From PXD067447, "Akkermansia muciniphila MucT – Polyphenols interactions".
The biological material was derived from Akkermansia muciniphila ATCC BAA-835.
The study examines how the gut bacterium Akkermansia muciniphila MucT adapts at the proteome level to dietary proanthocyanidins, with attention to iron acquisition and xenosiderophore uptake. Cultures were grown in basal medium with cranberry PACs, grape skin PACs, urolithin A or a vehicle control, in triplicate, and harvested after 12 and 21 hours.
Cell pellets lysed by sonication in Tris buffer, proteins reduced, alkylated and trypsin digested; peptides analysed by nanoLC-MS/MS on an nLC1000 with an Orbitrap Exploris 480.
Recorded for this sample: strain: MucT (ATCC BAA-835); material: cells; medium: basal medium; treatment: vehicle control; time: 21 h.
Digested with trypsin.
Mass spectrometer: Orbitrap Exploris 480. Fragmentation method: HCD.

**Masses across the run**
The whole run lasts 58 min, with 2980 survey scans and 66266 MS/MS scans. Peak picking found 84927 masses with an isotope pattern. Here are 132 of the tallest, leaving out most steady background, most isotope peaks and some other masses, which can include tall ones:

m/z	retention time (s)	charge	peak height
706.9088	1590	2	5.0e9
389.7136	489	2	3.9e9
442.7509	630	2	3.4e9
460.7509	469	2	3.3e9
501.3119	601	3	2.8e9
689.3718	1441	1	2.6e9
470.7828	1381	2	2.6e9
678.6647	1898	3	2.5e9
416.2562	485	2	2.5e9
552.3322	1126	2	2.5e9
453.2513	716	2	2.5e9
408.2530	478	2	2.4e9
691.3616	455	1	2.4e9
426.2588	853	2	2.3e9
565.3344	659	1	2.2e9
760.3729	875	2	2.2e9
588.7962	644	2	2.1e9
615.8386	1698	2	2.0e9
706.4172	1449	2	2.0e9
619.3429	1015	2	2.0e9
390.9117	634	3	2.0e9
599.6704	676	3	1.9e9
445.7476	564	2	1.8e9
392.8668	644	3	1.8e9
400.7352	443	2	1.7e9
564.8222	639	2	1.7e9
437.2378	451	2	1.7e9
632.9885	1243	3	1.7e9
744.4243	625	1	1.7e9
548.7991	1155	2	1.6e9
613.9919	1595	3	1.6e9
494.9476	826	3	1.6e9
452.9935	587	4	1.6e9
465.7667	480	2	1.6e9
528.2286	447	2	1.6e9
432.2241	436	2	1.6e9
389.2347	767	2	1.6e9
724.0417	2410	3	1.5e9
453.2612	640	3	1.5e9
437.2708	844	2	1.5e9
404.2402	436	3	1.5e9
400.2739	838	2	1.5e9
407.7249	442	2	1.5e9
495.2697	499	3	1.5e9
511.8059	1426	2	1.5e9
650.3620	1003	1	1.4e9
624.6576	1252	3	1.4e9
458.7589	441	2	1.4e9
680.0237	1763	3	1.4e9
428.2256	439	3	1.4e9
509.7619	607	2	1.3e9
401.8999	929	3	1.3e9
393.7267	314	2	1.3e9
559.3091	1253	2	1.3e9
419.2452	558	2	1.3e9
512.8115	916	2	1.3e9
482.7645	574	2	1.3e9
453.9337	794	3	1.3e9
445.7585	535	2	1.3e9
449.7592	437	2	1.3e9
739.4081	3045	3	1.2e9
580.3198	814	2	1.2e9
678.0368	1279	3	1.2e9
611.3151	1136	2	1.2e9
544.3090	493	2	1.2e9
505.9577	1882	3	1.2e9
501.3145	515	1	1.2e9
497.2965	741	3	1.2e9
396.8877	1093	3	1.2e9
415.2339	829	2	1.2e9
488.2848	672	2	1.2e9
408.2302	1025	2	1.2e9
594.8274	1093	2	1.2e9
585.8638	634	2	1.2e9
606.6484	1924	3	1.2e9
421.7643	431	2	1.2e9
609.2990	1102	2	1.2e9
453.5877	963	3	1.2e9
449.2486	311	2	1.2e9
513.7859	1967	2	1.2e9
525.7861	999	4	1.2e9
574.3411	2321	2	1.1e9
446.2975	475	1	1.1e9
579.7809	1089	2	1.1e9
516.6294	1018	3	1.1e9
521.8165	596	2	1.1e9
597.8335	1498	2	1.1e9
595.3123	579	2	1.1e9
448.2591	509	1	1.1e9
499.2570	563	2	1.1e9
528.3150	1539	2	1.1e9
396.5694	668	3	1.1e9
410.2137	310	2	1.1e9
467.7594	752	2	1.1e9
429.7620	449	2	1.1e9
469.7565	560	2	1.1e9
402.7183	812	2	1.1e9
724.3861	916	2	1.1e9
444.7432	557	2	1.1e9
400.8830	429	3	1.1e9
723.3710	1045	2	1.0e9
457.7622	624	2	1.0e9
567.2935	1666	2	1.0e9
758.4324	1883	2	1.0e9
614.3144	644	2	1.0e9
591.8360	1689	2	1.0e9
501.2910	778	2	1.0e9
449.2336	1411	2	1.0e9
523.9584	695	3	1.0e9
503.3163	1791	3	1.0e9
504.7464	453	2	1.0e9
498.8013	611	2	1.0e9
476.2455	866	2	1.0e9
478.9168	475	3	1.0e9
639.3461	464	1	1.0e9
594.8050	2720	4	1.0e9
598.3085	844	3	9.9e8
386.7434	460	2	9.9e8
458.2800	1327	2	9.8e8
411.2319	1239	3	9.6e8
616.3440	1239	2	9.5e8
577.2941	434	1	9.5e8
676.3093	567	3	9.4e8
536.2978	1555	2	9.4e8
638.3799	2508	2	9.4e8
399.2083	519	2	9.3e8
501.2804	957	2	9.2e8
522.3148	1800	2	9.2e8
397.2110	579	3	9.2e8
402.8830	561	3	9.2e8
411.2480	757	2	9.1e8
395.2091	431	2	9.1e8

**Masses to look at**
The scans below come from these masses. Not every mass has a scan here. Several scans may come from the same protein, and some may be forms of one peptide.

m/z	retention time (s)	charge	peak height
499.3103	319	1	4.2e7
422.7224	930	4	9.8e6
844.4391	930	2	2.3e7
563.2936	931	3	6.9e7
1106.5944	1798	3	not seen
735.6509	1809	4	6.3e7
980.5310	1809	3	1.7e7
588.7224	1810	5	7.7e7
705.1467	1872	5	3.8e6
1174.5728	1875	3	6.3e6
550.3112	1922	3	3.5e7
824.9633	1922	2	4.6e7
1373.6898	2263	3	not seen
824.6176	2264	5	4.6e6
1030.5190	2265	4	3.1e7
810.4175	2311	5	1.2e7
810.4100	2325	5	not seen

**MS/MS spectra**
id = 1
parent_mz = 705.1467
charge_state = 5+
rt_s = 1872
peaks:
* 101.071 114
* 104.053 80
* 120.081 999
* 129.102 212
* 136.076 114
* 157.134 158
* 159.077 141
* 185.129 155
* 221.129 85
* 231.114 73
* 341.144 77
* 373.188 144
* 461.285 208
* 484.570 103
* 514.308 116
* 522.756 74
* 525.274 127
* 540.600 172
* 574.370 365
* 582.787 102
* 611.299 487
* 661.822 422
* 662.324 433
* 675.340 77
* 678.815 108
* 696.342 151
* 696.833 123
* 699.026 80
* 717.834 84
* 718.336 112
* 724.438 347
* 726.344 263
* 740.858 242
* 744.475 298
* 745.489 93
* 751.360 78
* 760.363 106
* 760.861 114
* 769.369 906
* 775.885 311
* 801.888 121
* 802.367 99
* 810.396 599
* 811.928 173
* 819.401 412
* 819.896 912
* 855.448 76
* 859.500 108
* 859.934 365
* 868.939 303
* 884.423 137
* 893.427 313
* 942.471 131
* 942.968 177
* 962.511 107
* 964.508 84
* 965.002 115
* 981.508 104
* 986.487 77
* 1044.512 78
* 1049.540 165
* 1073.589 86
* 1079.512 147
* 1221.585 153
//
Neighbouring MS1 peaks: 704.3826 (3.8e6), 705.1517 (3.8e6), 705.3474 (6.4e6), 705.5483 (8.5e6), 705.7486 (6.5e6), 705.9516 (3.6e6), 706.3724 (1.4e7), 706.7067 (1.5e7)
Peaks accounted for: y4 at 461.285 | y5 at 574.370 | y7 at 744.475 | y8 at 859.500 | y9 at 962.511 | y10 at 1049.540 | y10^2+ at 525.274 | y11^2+ at 582.787 | y12 at 1221.585 | y12^2+ at 611.299 | y13^2+ at 661.822 | y15^2+ at 740.858 | y16^2+ at 769.369 | y17^2+ at 819.896 | y18^2+ at 893.427 | y19^2+ at 942.968 | y20^2+ at 986.487 | b2 at 185.129 | b10 at 1079.512 | b12^2+ at 662.324 | b13^2+ at 726.344 | b13^3+ at 484.570 | b14^2+ at 775.885 | b15^2+ at 819.401 | b16^2+ at 868.939 | b17^2+ at 942.471 | y1-H2O at 129.102 | y14-H2O^2+ at 696.342 | y14-NH3^2+ at 696.833 | y16-H2O^2+ at 760.363 | y16-NH3^2+ at 760.861 | y18-H2O^2+ at 884.423 | b13-NH3^2+ at 717.834 | b15-H2O^2+ at 810.396 | b16-H2O^2+ at 859.934 | a2 at 157.134 | internal TG at 159.077 | internal PFQ at 373.188 | immonium Q at 101.071 | immonium F at 120.081 | b13-NH3^2+ isotope at 718.336
Candidate: IAEAEHEKGNPFQVSVFTGASTGDSCDGILSRAK (prob. 0.99)

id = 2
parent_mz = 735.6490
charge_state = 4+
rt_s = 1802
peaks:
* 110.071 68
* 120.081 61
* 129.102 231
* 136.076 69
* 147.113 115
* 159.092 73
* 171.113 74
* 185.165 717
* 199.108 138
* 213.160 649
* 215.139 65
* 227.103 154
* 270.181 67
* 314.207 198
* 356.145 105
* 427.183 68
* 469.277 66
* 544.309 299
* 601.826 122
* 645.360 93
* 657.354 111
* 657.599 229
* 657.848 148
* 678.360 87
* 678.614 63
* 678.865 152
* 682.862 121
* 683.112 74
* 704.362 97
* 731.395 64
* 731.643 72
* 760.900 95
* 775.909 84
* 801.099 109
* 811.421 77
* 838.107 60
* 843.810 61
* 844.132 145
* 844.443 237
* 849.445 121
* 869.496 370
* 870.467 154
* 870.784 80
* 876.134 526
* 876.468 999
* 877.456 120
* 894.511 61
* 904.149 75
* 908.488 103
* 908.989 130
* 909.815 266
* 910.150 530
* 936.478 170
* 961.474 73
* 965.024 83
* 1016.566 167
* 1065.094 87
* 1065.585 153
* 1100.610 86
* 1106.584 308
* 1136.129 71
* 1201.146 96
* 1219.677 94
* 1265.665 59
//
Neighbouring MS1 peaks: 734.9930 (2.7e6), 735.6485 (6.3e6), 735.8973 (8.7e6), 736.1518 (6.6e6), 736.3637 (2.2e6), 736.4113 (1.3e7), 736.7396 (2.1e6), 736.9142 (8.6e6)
Peaks accounted for: y1 at 147.113 | y6 at 544.309 | y7 at 645.360 | y9 at 849.445 | y10 at 936.478 | y12 at 1106.584 | y13 at 1219.677 | y14^2+ at 678.865 | y16^2+ at 775.909 | y17^2+ at 844.443 | y18^2+ at 908.488 | y19^2+ at 965.024 | y21^2+ at 1065.094 | y22^2+ at 1100.610 | y23^2+ at 1136.129 | y26^3+ at 876.134 | y26^4+ at 657.354 | y27^3+ at 909.815 | b2 at 213.160 | b3 at 314.207 | b8 at 811.421 | y1-H2O at 129.102 | y13-NH3^2+ at 601.826 | b17-NH3^2+ at 908.989 | b21-H2O^2+ at 1065.585 | a2 at 185.165 | p-NH3^4+ at 731.395 | internal IG at 171.113 | internal TP at 199.108 | internal LT at 215.139 | internal PE at 227.103 | internal PEE at 356.145 | internal PEEA at 427.183 | immonium H at 110.071 | immonium F at 120.081 | p-NH3^4+ isotope at 731.643 | y26^3+ isotope at 876.468 | y27^3+ isotope at 910.150
Candidate: VLTPEEAASLIKHGHHIGLSGFTPAGTAK (prob. 0.99)

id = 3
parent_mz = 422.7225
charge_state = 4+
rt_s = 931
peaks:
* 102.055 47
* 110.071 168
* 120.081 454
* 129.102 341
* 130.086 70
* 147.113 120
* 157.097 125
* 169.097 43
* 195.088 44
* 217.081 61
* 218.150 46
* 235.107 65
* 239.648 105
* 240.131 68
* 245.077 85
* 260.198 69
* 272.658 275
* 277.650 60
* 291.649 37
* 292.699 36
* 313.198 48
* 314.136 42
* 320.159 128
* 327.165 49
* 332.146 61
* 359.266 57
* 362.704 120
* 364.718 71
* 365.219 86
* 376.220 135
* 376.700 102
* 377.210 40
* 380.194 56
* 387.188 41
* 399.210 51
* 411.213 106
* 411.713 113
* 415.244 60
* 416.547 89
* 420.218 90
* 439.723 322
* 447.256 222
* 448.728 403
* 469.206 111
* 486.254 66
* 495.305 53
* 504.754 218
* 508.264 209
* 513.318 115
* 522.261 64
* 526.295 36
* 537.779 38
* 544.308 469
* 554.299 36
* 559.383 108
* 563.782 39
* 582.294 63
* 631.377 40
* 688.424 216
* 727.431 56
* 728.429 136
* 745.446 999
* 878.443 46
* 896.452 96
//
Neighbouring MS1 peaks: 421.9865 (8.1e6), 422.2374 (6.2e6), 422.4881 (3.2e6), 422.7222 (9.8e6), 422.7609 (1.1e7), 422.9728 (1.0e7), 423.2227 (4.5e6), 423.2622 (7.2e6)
Peaks accounted for: y1 at 147.113 | y2 at 218.150 | y4 at 376.220 | y5 at 447.256 | y6 at 544.308 | y6^2+ at 272.658 | b2 at 195.088 | b3 at 332.146 | b4 at 469.206 | b4^2+ at 235.107 | b5 at 582.294 | b5^2+ at 291.649 | b6^2+ at 320.159 | b7^2+ at 376.700 | b8^2+ at 420.218 | b9 at 896.452 | b9^2+ at 448.728 | b10^2+ at 522.261 | y1-H2O at 129.102 | y1-NH3 at 130.086 | y6-H2O at 526.295 | b3-H2O at 314.136 | b8-H2O^2+ at 411.213 | b9-H2O at 878.443 | b9-H2O^2+ at 439.723 | b11-H2O^2+ at 563.782 | a5 at 554.299 | internal PA at 169.097 | internal TPAG at 327.165 | immonium H at 110.071 | immonium F at 120.081
Candidate: HGHHIGLSGFTPAGTAK (prob. 0.99)
Probably co-isolated: VGETVVIK, 2+, precursor 422.76. Ions: b2 at 157.097 | y2 at 260.198 | y3 at 359.266 | b4 at 387.188 | b5 at 486.254 | y5 at 559.383 | y6 at 688.424 | y7 at 745.446

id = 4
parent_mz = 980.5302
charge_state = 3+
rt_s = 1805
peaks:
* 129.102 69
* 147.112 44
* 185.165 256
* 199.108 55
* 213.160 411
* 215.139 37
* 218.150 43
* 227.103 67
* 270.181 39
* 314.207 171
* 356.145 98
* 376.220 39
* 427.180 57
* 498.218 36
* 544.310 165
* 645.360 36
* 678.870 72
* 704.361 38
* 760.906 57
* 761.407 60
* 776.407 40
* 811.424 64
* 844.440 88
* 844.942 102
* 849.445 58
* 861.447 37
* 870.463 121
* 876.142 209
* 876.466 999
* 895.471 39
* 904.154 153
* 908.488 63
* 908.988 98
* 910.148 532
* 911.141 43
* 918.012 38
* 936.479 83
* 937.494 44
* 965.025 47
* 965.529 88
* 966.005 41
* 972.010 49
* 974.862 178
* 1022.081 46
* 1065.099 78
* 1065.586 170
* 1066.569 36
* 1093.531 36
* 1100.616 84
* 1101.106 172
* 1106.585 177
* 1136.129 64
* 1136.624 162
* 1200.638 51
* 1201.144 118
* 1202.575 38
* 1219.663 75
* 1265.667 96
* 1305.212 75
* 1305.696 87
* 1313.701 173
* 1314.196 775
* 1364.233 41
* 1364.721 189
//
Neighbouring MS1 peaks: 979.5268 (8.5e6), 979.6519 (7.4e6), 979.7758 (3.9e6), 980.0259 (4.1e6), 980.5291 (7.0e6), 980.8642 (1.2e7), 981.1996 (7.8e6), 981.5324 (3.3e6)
The same neutral mass as scan 2, in a different charge state and at about the same time. Shared peaks include scan 2's y13, y14^2+, y17^2+, y18^2+, y19^2+, y21^2+, y22^2+ and y23^2+.
Peaks accounted for: y1 at 147.112 | y2 at 218.150 | y4 at 376.220 | y6 at 544.310 | y7 at 645.360 | y9 at 849.445 | y10 at 936.479 | y12 at 1106.585 | y13 at 1219.663 | y14^2+ at 678.870 | y17^2+ at 844.440 | y18^2+ at 908.488 | y19^2+ at 965.025 | y21^2+ at 1065.099 | y22^2+ at 1100.616 | y23^2+ at 1136.129 | y24^2+ at 1200.638 | y26^2+ at 1313.701 | y27^2+ at 1364.233 | b2 at 213.160 | b3 at 314.207 | b8 at 811.424 | y1-H2O at 129.102 | b17-NH3^2+ at 908.988 | b18-NH3^2+ at 937.494 | b21-H2O^2+ at 1065.586 | a2 at 185.165 | p-NH3^3+ at 974.862 | internal PEE at 356.145 | internal PEEA at 427.180 | internal PEEAA at 498.218 | y17^2+ isotope at 844.942 | y19^2+ isotope at 965.529 | y23^2+ isotope at 1136.624 | y24^2+ isotope at 1201.144
Candidate: VLTPEEAASLIKHGHHIGLSGFTPAGTAK (prob. 0.99)

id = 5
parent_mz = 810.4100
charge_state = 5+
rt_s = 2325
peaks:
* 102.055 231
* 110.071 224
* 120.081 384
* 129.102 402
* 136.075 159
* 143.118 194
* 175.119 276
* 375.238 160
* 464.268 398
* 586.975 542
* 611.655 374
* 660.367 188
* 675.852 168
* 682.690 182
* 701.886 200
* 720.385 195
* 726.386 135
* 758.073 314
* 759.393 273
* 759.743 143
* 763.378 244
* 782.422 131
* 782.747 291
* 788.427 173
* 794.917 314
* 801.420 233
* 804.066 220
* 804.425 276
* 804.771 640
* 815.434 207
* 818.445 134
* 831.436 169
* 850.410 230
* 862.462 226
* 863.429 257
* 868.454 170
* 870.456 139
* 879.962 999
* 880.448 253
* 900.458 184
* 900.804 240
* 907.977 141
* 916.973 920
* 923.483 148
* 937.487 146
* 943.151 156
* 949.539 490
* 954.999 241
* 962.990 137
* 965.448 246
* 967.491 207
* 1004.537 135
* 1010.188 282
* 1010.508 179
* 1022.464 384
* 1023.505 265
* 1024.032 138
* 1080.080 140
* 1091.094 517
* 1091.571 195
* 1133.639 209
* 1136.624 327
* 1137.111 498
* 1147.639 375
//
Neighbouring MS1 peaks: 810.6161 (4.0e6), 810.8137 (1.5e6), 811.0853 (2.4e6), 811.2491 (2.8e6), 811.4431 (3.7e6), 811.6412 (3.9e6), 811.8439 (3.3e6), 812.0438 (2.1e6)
Peaks accounted for: y1 at 175.119 | y3 at 375.238 | y6 at 660.367 | y7 at 763.378 | y8 at 850.410 | y9 at 965.448 | y10 at 1022.464 | b21^3+ at 726.386 | b22^3+ at 759.393 | b23^3+ at 788.427 | b25^3+ at 870.456 | b21-H2O^2+ at 1080.080 | a2 at 143.118 | immonium E at 102.055 | immonium H at 110.071 | immonium F at 120.081
Candidate: AVTAALAKIAEAEHEKGNPFQVSVFTGASTGDSCDGILSR (prob. 0.90)

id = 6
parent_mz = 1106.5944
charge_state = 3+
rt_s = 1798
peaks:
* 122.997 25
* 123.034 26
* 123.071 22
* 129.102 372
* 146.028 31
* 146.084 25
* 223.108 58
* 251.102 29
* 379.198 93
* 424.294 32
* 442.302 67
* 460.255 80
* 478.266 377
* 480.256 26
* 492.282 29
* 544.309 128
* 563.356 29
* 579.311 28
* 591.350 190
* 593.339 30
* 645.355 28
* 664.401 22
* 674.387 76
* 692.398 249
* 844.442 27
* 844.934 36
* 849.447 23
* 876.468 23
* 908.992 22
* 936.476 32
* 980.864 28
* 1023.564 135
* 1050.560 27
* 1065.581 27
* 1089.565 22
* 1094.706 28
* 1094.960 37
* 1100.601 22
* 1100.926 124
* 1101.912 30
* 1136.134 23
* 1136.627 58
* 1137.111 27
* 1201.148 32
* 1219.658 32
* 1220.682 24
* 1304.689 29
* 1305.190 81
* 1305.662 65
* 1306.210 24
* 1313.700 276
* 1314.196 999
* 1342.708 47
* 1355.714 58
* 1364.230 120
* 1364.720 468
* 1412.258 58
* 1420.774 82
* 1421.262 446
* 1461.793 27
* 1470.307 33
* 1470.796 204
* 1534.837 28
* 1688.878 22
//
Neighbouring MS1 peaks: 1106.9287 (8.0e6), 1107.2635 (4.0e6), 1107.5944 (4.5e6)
Compared with scan 4, this peptide measures about 378.19 Da heavier. Shared peaks include that scan's y9, y10, y13, y17^2+, y22^2+, y23^2+, y26^2+ and y27^2+. Moved by the same mass: scan 4's b2 to 591.350 (b5 here), b3 to 692.398 (b6 here).
Peaks accounted for: y6 at 544.309 | y7 at 645.355 | y9 at 849.447 | y10 at 936.476 | y13 at 1219.658 | y17^2+ at 844.442 | y22^2+ at 1100.601 | y23^2+ at 1136.134 | y26^2+ at 1313.700 | y27^2+ at 1364.230 | y28^2+ at 1420.774 | y29^2+ at 1470.307 | b2 at 251.102 | b3 at 379.198 | b4 at 478.266 | b5 at 591.350 | b6 at 692.398 | y1-H2O at 129.102 | y12-NH3 at 1089.565 | y26-H2O^2+ at 1304.689 | y26-NH3^2+ at 1305.190 | y27-NH3^2+ at 1355.714 | y28-NH3^2+ at 1412.258 | y29-NH3^2+ at 1461.793 | b4-H2O at 460.255 | b6-H2O at 674.387 | a2 at 223.108 | a5 at 563.356 | a6 at 664.401 | p-NH3^3+ at 1100.926 | internal KVLT at 442.302 | y23^2+ isotope at 1136.627
Candidate: SYKVLTPEEAASLIKHGHHIGLSGFTPAGTAK (prob. 0.90)

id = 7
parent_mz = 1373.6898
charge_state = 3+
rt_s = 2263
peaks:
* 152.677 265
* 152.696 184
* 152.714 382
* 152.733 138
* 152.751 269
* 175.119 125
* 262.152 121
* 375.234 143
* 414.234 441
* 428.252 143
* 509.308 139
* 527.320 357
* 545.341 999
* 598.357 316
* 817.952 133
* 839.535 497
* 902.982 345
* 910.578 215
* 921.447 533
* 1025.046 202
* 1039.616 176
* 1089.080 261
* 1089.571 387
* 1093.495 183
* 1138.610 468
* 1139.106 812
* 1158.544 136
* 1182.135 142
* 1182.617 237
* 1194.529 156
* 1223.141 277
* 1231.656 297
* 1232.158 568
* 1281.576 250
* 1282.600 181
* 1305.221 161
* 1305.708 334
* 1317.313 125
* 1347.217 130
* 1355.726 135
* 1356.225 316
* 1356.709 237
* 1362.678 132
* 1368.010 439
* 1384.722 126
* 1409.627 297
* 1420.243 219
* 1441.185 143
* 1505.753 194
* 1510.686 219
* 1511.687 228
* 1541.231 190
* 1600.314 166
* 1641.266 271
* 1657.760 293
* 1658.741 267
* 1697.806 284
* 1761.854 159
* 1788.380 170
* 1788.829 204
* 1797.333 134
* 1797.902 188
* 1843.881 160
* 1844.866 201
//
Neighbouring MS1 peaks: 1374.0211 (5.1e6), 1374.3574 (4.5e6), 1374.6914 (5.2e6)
Against scan 5, the neutral mass is about 71.03 Da heavier. The peaks in common include that scan's y1 and y3. Moved by the same mass: scan 5's y8 to 921.447, y10 to 1093.495.
Peaks accounted for: y1 at 175.119 | y2 at 262.152 | y3 at 375.234 | y5 at 545.341 | y8 at 921.447 | y10 at 1093.495 | y11 at 1194.529 | y12 at 1281.576 | y14 at 1409.627 | y15 at 1510.686 | y16 at 1657.760 | b5 at 414.234 | b6 at 527.320 | b7 at 598.357 | b9 at 839.535 | b10 at 910.578 | b11 at 1039.616 | b18^2+ at 902.982 | b20^2+ at 1025.046 | b21^2+ at 1089.080 | b22^2+ at 1138.610 | b23^2+ at 1182.135 | b24^2+ at 1231.656 | b26^2+ at 1355.726 | y34-NH3^2+ at 1788.380 | b6-H2O at 509.308 | b24-NH3^2+ at 1223.141 | b26-NH3^2+ at 1347.217 | p-NH3^3+ at 1368.010 | b22^2+ isotope at 1139.106 | b24^2+ isotope at 1232.158 | b26^2+ isotope at 1356.225 | y15 isotope at 1511.687
Candidate: AVTAALAKIAEAEHEKGNPFQVSVFTGASTGDSC(+71.04)DGILSR (prob. 0.70)

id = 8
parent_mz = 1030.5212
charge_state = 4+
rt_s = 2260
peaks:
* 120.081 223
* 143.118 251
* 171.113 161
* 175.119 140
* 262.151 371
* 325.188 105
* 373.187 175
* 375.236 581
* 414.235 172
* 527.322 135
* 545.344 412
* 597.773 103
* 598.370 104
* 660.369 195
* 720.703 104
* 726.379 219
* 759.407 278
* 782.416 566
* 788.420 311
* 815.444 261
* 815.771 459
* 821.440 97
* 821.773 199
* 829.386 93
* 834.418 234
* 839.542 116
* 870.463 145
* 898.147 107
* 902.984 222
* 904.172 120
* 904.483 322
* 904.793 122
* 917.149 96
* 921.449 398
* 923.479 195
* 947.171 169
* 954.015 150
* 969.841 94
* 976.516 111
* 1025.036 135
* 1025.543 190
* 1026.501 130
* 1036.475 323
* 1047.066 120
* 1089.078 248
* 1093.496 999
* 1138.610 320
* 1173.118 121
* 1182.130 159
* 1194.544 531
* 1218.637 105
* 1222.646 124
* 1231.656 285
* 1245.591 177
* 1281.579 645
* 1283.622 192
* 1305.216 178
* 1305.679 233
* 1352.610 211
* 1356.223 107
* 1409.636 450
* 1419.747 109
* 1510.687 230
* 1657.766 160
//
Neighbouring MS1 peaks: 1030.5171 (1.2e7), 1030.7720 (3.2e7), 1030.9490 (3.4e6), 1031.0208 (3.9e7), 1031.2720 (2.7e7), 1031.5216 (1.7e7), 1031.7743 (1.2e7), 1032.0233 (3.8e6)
Relative to scan 5, the neutral mass is about 71.04 Da heavier. Shared peaks include that scan's b21^3+, b22^3+, b23^3+, b25^3+, y1, y3 and y6. Moved by the same mass: scan 5's y7 to 834.418, y8 to 921.449, y9 to 1036.475, y10 to 1093.496.
Peaks accounted for: y1 at 175.119 | y2 at 262.151 | y3 at 375.236 | y5 at 545.344 | y6 at 660.369 | y7 at 834.418 | y8 at 921.449 | y9 at 1036.475 | y10 at 1093.496 | y11 at 1194.544 | y11^2+ at 597.773 | y12 at 1281.579 | y13 at 1352.610 | y14 at 1409.636 | y15 at 1510.687 | y16 at 1657.766 | y16^2+ at 829.386 | b2 at 171.113 | b5 at 414.235 | b6 at 527.322 | b9 at 839.542 | b18^2+ at 902.984 | b20^2+ at 1025.036 | b21^2+ at 1089.078 | b21^3+ at 726.379 | b22^2+ at 1138.610 | b22^3+ at 759.407 | b23^2+ at 1182.130 | b23^3+ at 788.420 | b24^2+ at 1231.656 | b24^3+ at 821.440 | b25^3+ at 870.463 | b28^2+ at 1419.747 | b4-H2O at 325.188 | b23-H2O^2+ at 1173.118 | a2 at 143.118 | internal PFQ at 373.187 | immonium F at 120.081 | b24^3+ isotope at 821.773 | b20^2+ isotope at 1025.543
Candidate: AVTAALAKIAEAEHEKGNPFQVSVFTGASTGDSC(+71.04)DGILSR (prob. 0.90)

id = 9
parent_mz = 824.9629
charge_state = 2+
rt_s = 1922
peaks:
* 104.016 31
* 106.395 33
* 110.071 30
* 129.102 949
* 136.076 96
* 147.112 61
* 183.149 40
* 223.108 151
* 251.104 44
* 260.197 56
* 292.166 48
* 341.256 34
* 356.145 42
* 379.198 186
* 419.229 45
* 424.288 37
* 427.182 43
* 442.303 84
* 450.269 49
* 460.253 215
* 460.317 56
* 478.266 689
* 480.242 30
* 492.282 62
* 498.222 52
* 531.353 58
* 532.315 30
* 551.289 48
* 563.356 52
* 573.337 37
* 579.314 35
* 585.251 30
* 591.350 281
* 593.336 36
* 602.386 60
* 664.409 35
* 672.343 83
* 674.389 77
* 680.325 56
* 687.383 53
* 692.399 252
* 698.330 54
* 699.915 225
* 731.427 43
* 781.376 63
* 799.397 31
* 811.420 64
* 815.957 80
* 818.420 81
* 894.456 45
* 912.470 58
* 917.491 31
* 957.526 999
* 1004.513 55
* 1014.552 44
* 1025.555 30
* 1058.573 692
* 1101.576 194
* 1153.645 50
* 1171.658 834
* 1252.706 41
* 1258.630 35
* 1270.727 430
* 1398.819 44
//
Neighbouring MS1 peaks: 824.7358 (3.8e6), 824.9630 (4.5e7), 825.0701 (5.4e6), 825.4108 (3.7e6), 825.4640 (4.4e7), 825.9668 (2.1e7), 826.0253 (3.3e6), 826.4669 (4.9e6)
Against scan 6, this peptide measures about 1668.85 Da lighter. Shared peaks include scan 6's b2, b3, b4, b5 and b6.
Peaks accounted for: y1 at 147.112 | y2 at 260.197 | y4 at 460.317 | y5 at 531.353 | y6 at 602.386 | y7 at 731.427 | y9 at 957.526 | y10 at 1058.573 | y11 at 1171.658 | y12 at 1270.727 | y13 at 1398.819 | y13^2+ at 699.915 | b2 at 251.104 | b3 at 379.198 | b4 at 478.266 | b5 at 591.350 | b6 at 692.399 | y1-H2O at 129.102 | y4-H2O at 442.303 | y11-H2O at 1153.645 | y12-H2O at 1252.706 | b4-H2O at 460.253 | b5-H2O at 573.337 | b6-H2O at 674.389 | b12-H2O at 1258.630 | a2 at 223.108 | a4 at 450.269 | a5 at 563.356 | p-H2O^2+ at 815.957 | internal YK at 292.166 | internal KVL at 341.256 | internal PEE at 356.145 | internal PEEA at 427.182 | internal PEEAA at 498.222 | internal PEEAAS at 585.251 | immonium Y at 136.076
Candidate: SYKVLTPEEAASLIK (prob. 0.99)

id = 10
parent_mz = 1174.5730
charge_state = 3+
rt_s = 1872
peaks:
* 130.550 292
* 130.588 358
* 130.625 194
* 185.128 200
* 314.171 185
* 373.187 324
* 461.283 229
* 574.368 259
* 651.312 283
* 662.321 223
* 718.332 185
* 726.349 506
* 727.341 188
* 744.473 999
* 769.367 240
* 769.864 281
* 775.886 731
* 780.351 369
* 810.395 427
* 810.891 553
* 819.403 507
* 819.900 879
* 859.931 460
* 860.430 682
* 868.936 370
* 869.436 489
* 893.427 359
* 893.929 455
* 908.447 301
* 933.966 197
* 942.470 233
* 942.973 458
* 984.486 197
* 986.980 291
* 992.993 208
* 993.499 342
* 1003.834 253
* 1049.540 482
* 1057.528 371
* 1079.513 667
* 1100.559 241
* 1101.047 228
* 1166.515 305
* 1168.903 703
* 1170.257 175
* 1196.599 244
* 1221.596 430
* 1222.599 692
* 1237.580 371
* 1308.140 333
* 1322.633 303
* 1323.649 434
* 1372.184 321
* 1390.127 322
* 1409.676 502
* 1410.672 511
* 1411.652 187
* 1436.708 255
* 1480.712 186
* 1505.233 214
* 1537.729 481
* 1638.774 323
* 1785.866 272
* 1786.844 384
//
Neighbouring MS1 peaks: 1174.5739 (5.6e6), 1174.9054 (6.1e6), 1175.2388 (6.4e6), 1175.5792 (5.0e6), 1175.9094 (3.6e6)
Same neutral mass as scan 1, in a different charge state and at about the same time. The peaks in common include that scan's y5, y7, y10, y12, y16^2+, y17^2+, y18^2+ and y19^2+.
Peaks accounted for: y4 at 461.283 | y5 at 574.368 | y7 at 744.473 | y10 at 1049.540 | y12 at 1221.596 | y13 at 1322.633 | y14 at 1409.676 | y15 at 1480.712 | y16 at 1537.729 | y16^2+ at 769.367 | y17 at 1638.774 | y17^2+ at 819.900 | y18 at 1785.866 | y18^2+ at 893.427 | y19^2+ at 942.973 | b2 at 185.128 | b3 at 314.171 | b6 at 651.312 | b7 at 780.351 | b8 at 908.447 | b10 at 1079.513 | b12 at 1323.649 | b12^2+ at 662.321 | b13^2+ at 726.349 | b14^2+ at 775.886 | b15^2+ at 819.403 | b16^2+ at 868.936 | b17^2+ at 942.470 | b18^2+ at 992.993 | b15-H2O^2+ at 810.395 | b15-NH3^2+ at 810.891 | b16-H2O^2+ at 859.931 | b16-NH3^2+ at 860.430 | b17-NH3^2+ at 933.966 | b18-NH3^2+ at 984.486 | p-NH3^3+ at 1168.903 | internal PFQ at 373.187 | y16^2+ isotope at 769.864 | b16^2+ isotope at 869.436 | y18^2+ isotope at 893.929 | b18^2+ isotope at 993.499 | y14 isotope at 1410.672
Candidate: IAEAEHEKGNPFQVSVFTGASTGDSCDGILSRAK (prob. 0.99)

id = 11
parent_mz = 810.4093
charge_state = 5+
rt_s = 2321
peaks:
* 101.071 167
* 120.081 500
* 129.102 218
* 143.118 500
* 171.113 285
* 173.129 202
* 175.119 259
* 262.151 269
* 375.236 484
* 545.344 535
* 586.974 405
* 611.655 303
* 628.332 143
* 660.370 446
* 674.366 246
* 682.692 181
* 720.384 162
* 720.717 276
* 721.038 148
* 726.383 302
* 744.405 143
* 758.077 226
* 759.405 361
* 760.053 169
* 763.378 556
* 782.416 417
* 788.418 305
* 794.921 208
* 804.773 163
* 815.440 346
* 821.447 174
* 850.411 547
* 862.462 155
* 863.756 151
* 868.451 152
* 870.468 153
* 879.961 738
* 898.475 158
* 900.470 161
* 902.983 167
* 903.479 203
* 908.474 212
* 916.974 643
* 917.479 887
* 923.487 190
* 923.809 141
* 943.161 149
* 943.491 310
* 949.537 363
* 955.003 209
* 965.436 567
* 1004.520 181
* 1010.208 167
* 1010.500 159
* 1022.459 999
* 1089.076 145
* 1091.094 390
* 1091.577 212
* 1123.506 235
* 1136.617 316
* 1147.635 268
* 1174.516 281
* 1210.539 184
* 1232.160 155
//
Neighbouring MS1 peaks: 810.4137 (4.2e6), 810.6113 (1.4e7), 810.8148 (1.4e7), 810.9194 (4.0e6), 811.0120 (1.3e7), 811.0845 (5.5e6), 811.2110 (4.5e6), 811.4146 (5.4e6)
Same precursor as scan 5 and at about the same time. Shared peaks include that scan's b25^3+, y1, y3, y6, y7, y8, y9 and y10.
Peaks accounted for: y1 at 175.119 | y2 at 262.151 | y3 at 375.236 | y5 at 545.344 | y6 at 660.370 | y7 at 763.378 | y8 at 850.411 | y9 at 965.436 | y10 at 1022.459 | y11 at 1123.506 | y12 at 1210.539 | b2 at 171.113 | b18^2+ at 902.983 | b21^2+ at 1089.076 | b21^3+ at 726.383 | b22^3+ at 759.405 | b23^3+ at 788.418 | b24^3+ at 821.447 | b25^3+ at 870.468 | a2 at 143.118 | immonium Q at 101.071 | immonium F at 120.081 | b18^2+ isotope at 903.479
Candidate: AVTAALAKIAEAEHEKGNPFQVSVFTGASTGDSCDGILSR (prob. 0.90)

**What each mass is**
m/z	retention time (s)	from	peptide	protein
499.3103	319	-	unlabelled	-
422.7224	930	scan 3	HGHHIGLSGFTPAGTAK	Succinate CoA transferase (B2UMA1)
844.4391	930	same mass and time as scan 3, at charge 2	HGHHIGLSGFTPAGTAK	Succinate CoA transferase (B2UMA1)
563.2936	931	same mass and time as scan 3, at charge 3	HGHHIGLSGFTPAGTAK	Succinate CoA transferase (B2UMA1)
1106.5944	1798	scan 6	SYKVLTPEEAASLIKHGHHIGLSGFTPAGTAK	Succinate CoA transferase (B2UMA1)
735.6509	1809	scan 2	VLTPEEAASLIKHGHHIGLSGFTPAGTAK	Succinate CoA transferase (B2UMA1)
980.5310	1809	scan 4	VLTPEEAASLIKHGHHIGLSGFTPAGTAK	Succinate CoA transferase (B2UMA1)
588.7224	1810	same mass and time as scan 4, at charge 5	VLTPEEAASLIKHGHHIGLSGFTPAGTAK	Succinate CoA transferase (B2UMA1)
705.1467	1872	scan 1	IAEAEHEKGNPFQVSVFTGASTGDSCDGILSRAK	Succinate CoA transferase (B2UMA1)
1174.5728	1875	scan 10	IAEAEHEKGNPFQVSVFTGASTGDSCDGILSRAK	Succinate CoA transferase (B2UMA1)
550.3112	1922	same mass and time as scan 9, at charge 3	SYKVLTPEEAASLIK	Succinate CoA transferase (B2UMA1)
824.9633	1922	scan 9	SYKVLTPEEAASLIK	Succinate CoA transferase (B2UMA1)
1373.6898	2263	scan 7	AVTAALAKIAEAEHEKGNPFQVSVFTGASTGDSC(+71.04)DGILSR (uncertain)	Succinate CoA transferase (B2UMA1), if the peptide is right
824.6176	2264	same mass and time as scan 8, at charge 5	AVTAALAKIAEAEHEKGNPFQVSVFTGASTGDSC(+71.04)DGILSR	Succinate CoA transferase (B2UMA1)
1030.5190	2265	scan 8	AVTAALAKIAEAEHEKGNPFQVSVFTGASTGDSC(+71.04)DGILSR	Succinate CoA transferase (B2UMA1)
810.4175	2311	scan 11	AVTAALAKIAEAEHEKGNPFQVSVFTGASTGDSCDGILSR	Succinate CoA transferase (B2UMA1)
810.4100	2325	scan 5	AVTAALAKIAEAEHEKGNPFQVSVFTGASTGDSCDGILSR	Succinate CoA transferase (B2UMA1)

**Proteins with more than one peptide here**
- Scans 1, 2, 3, 4, 5, 6, 8, 9, 10 and 11: 6 peptides of Succinate CoA transferase (Amuc_0206, B2UMA1). These scans cover residues 2-75 of its 498 residues. Scan 7 may belong here too.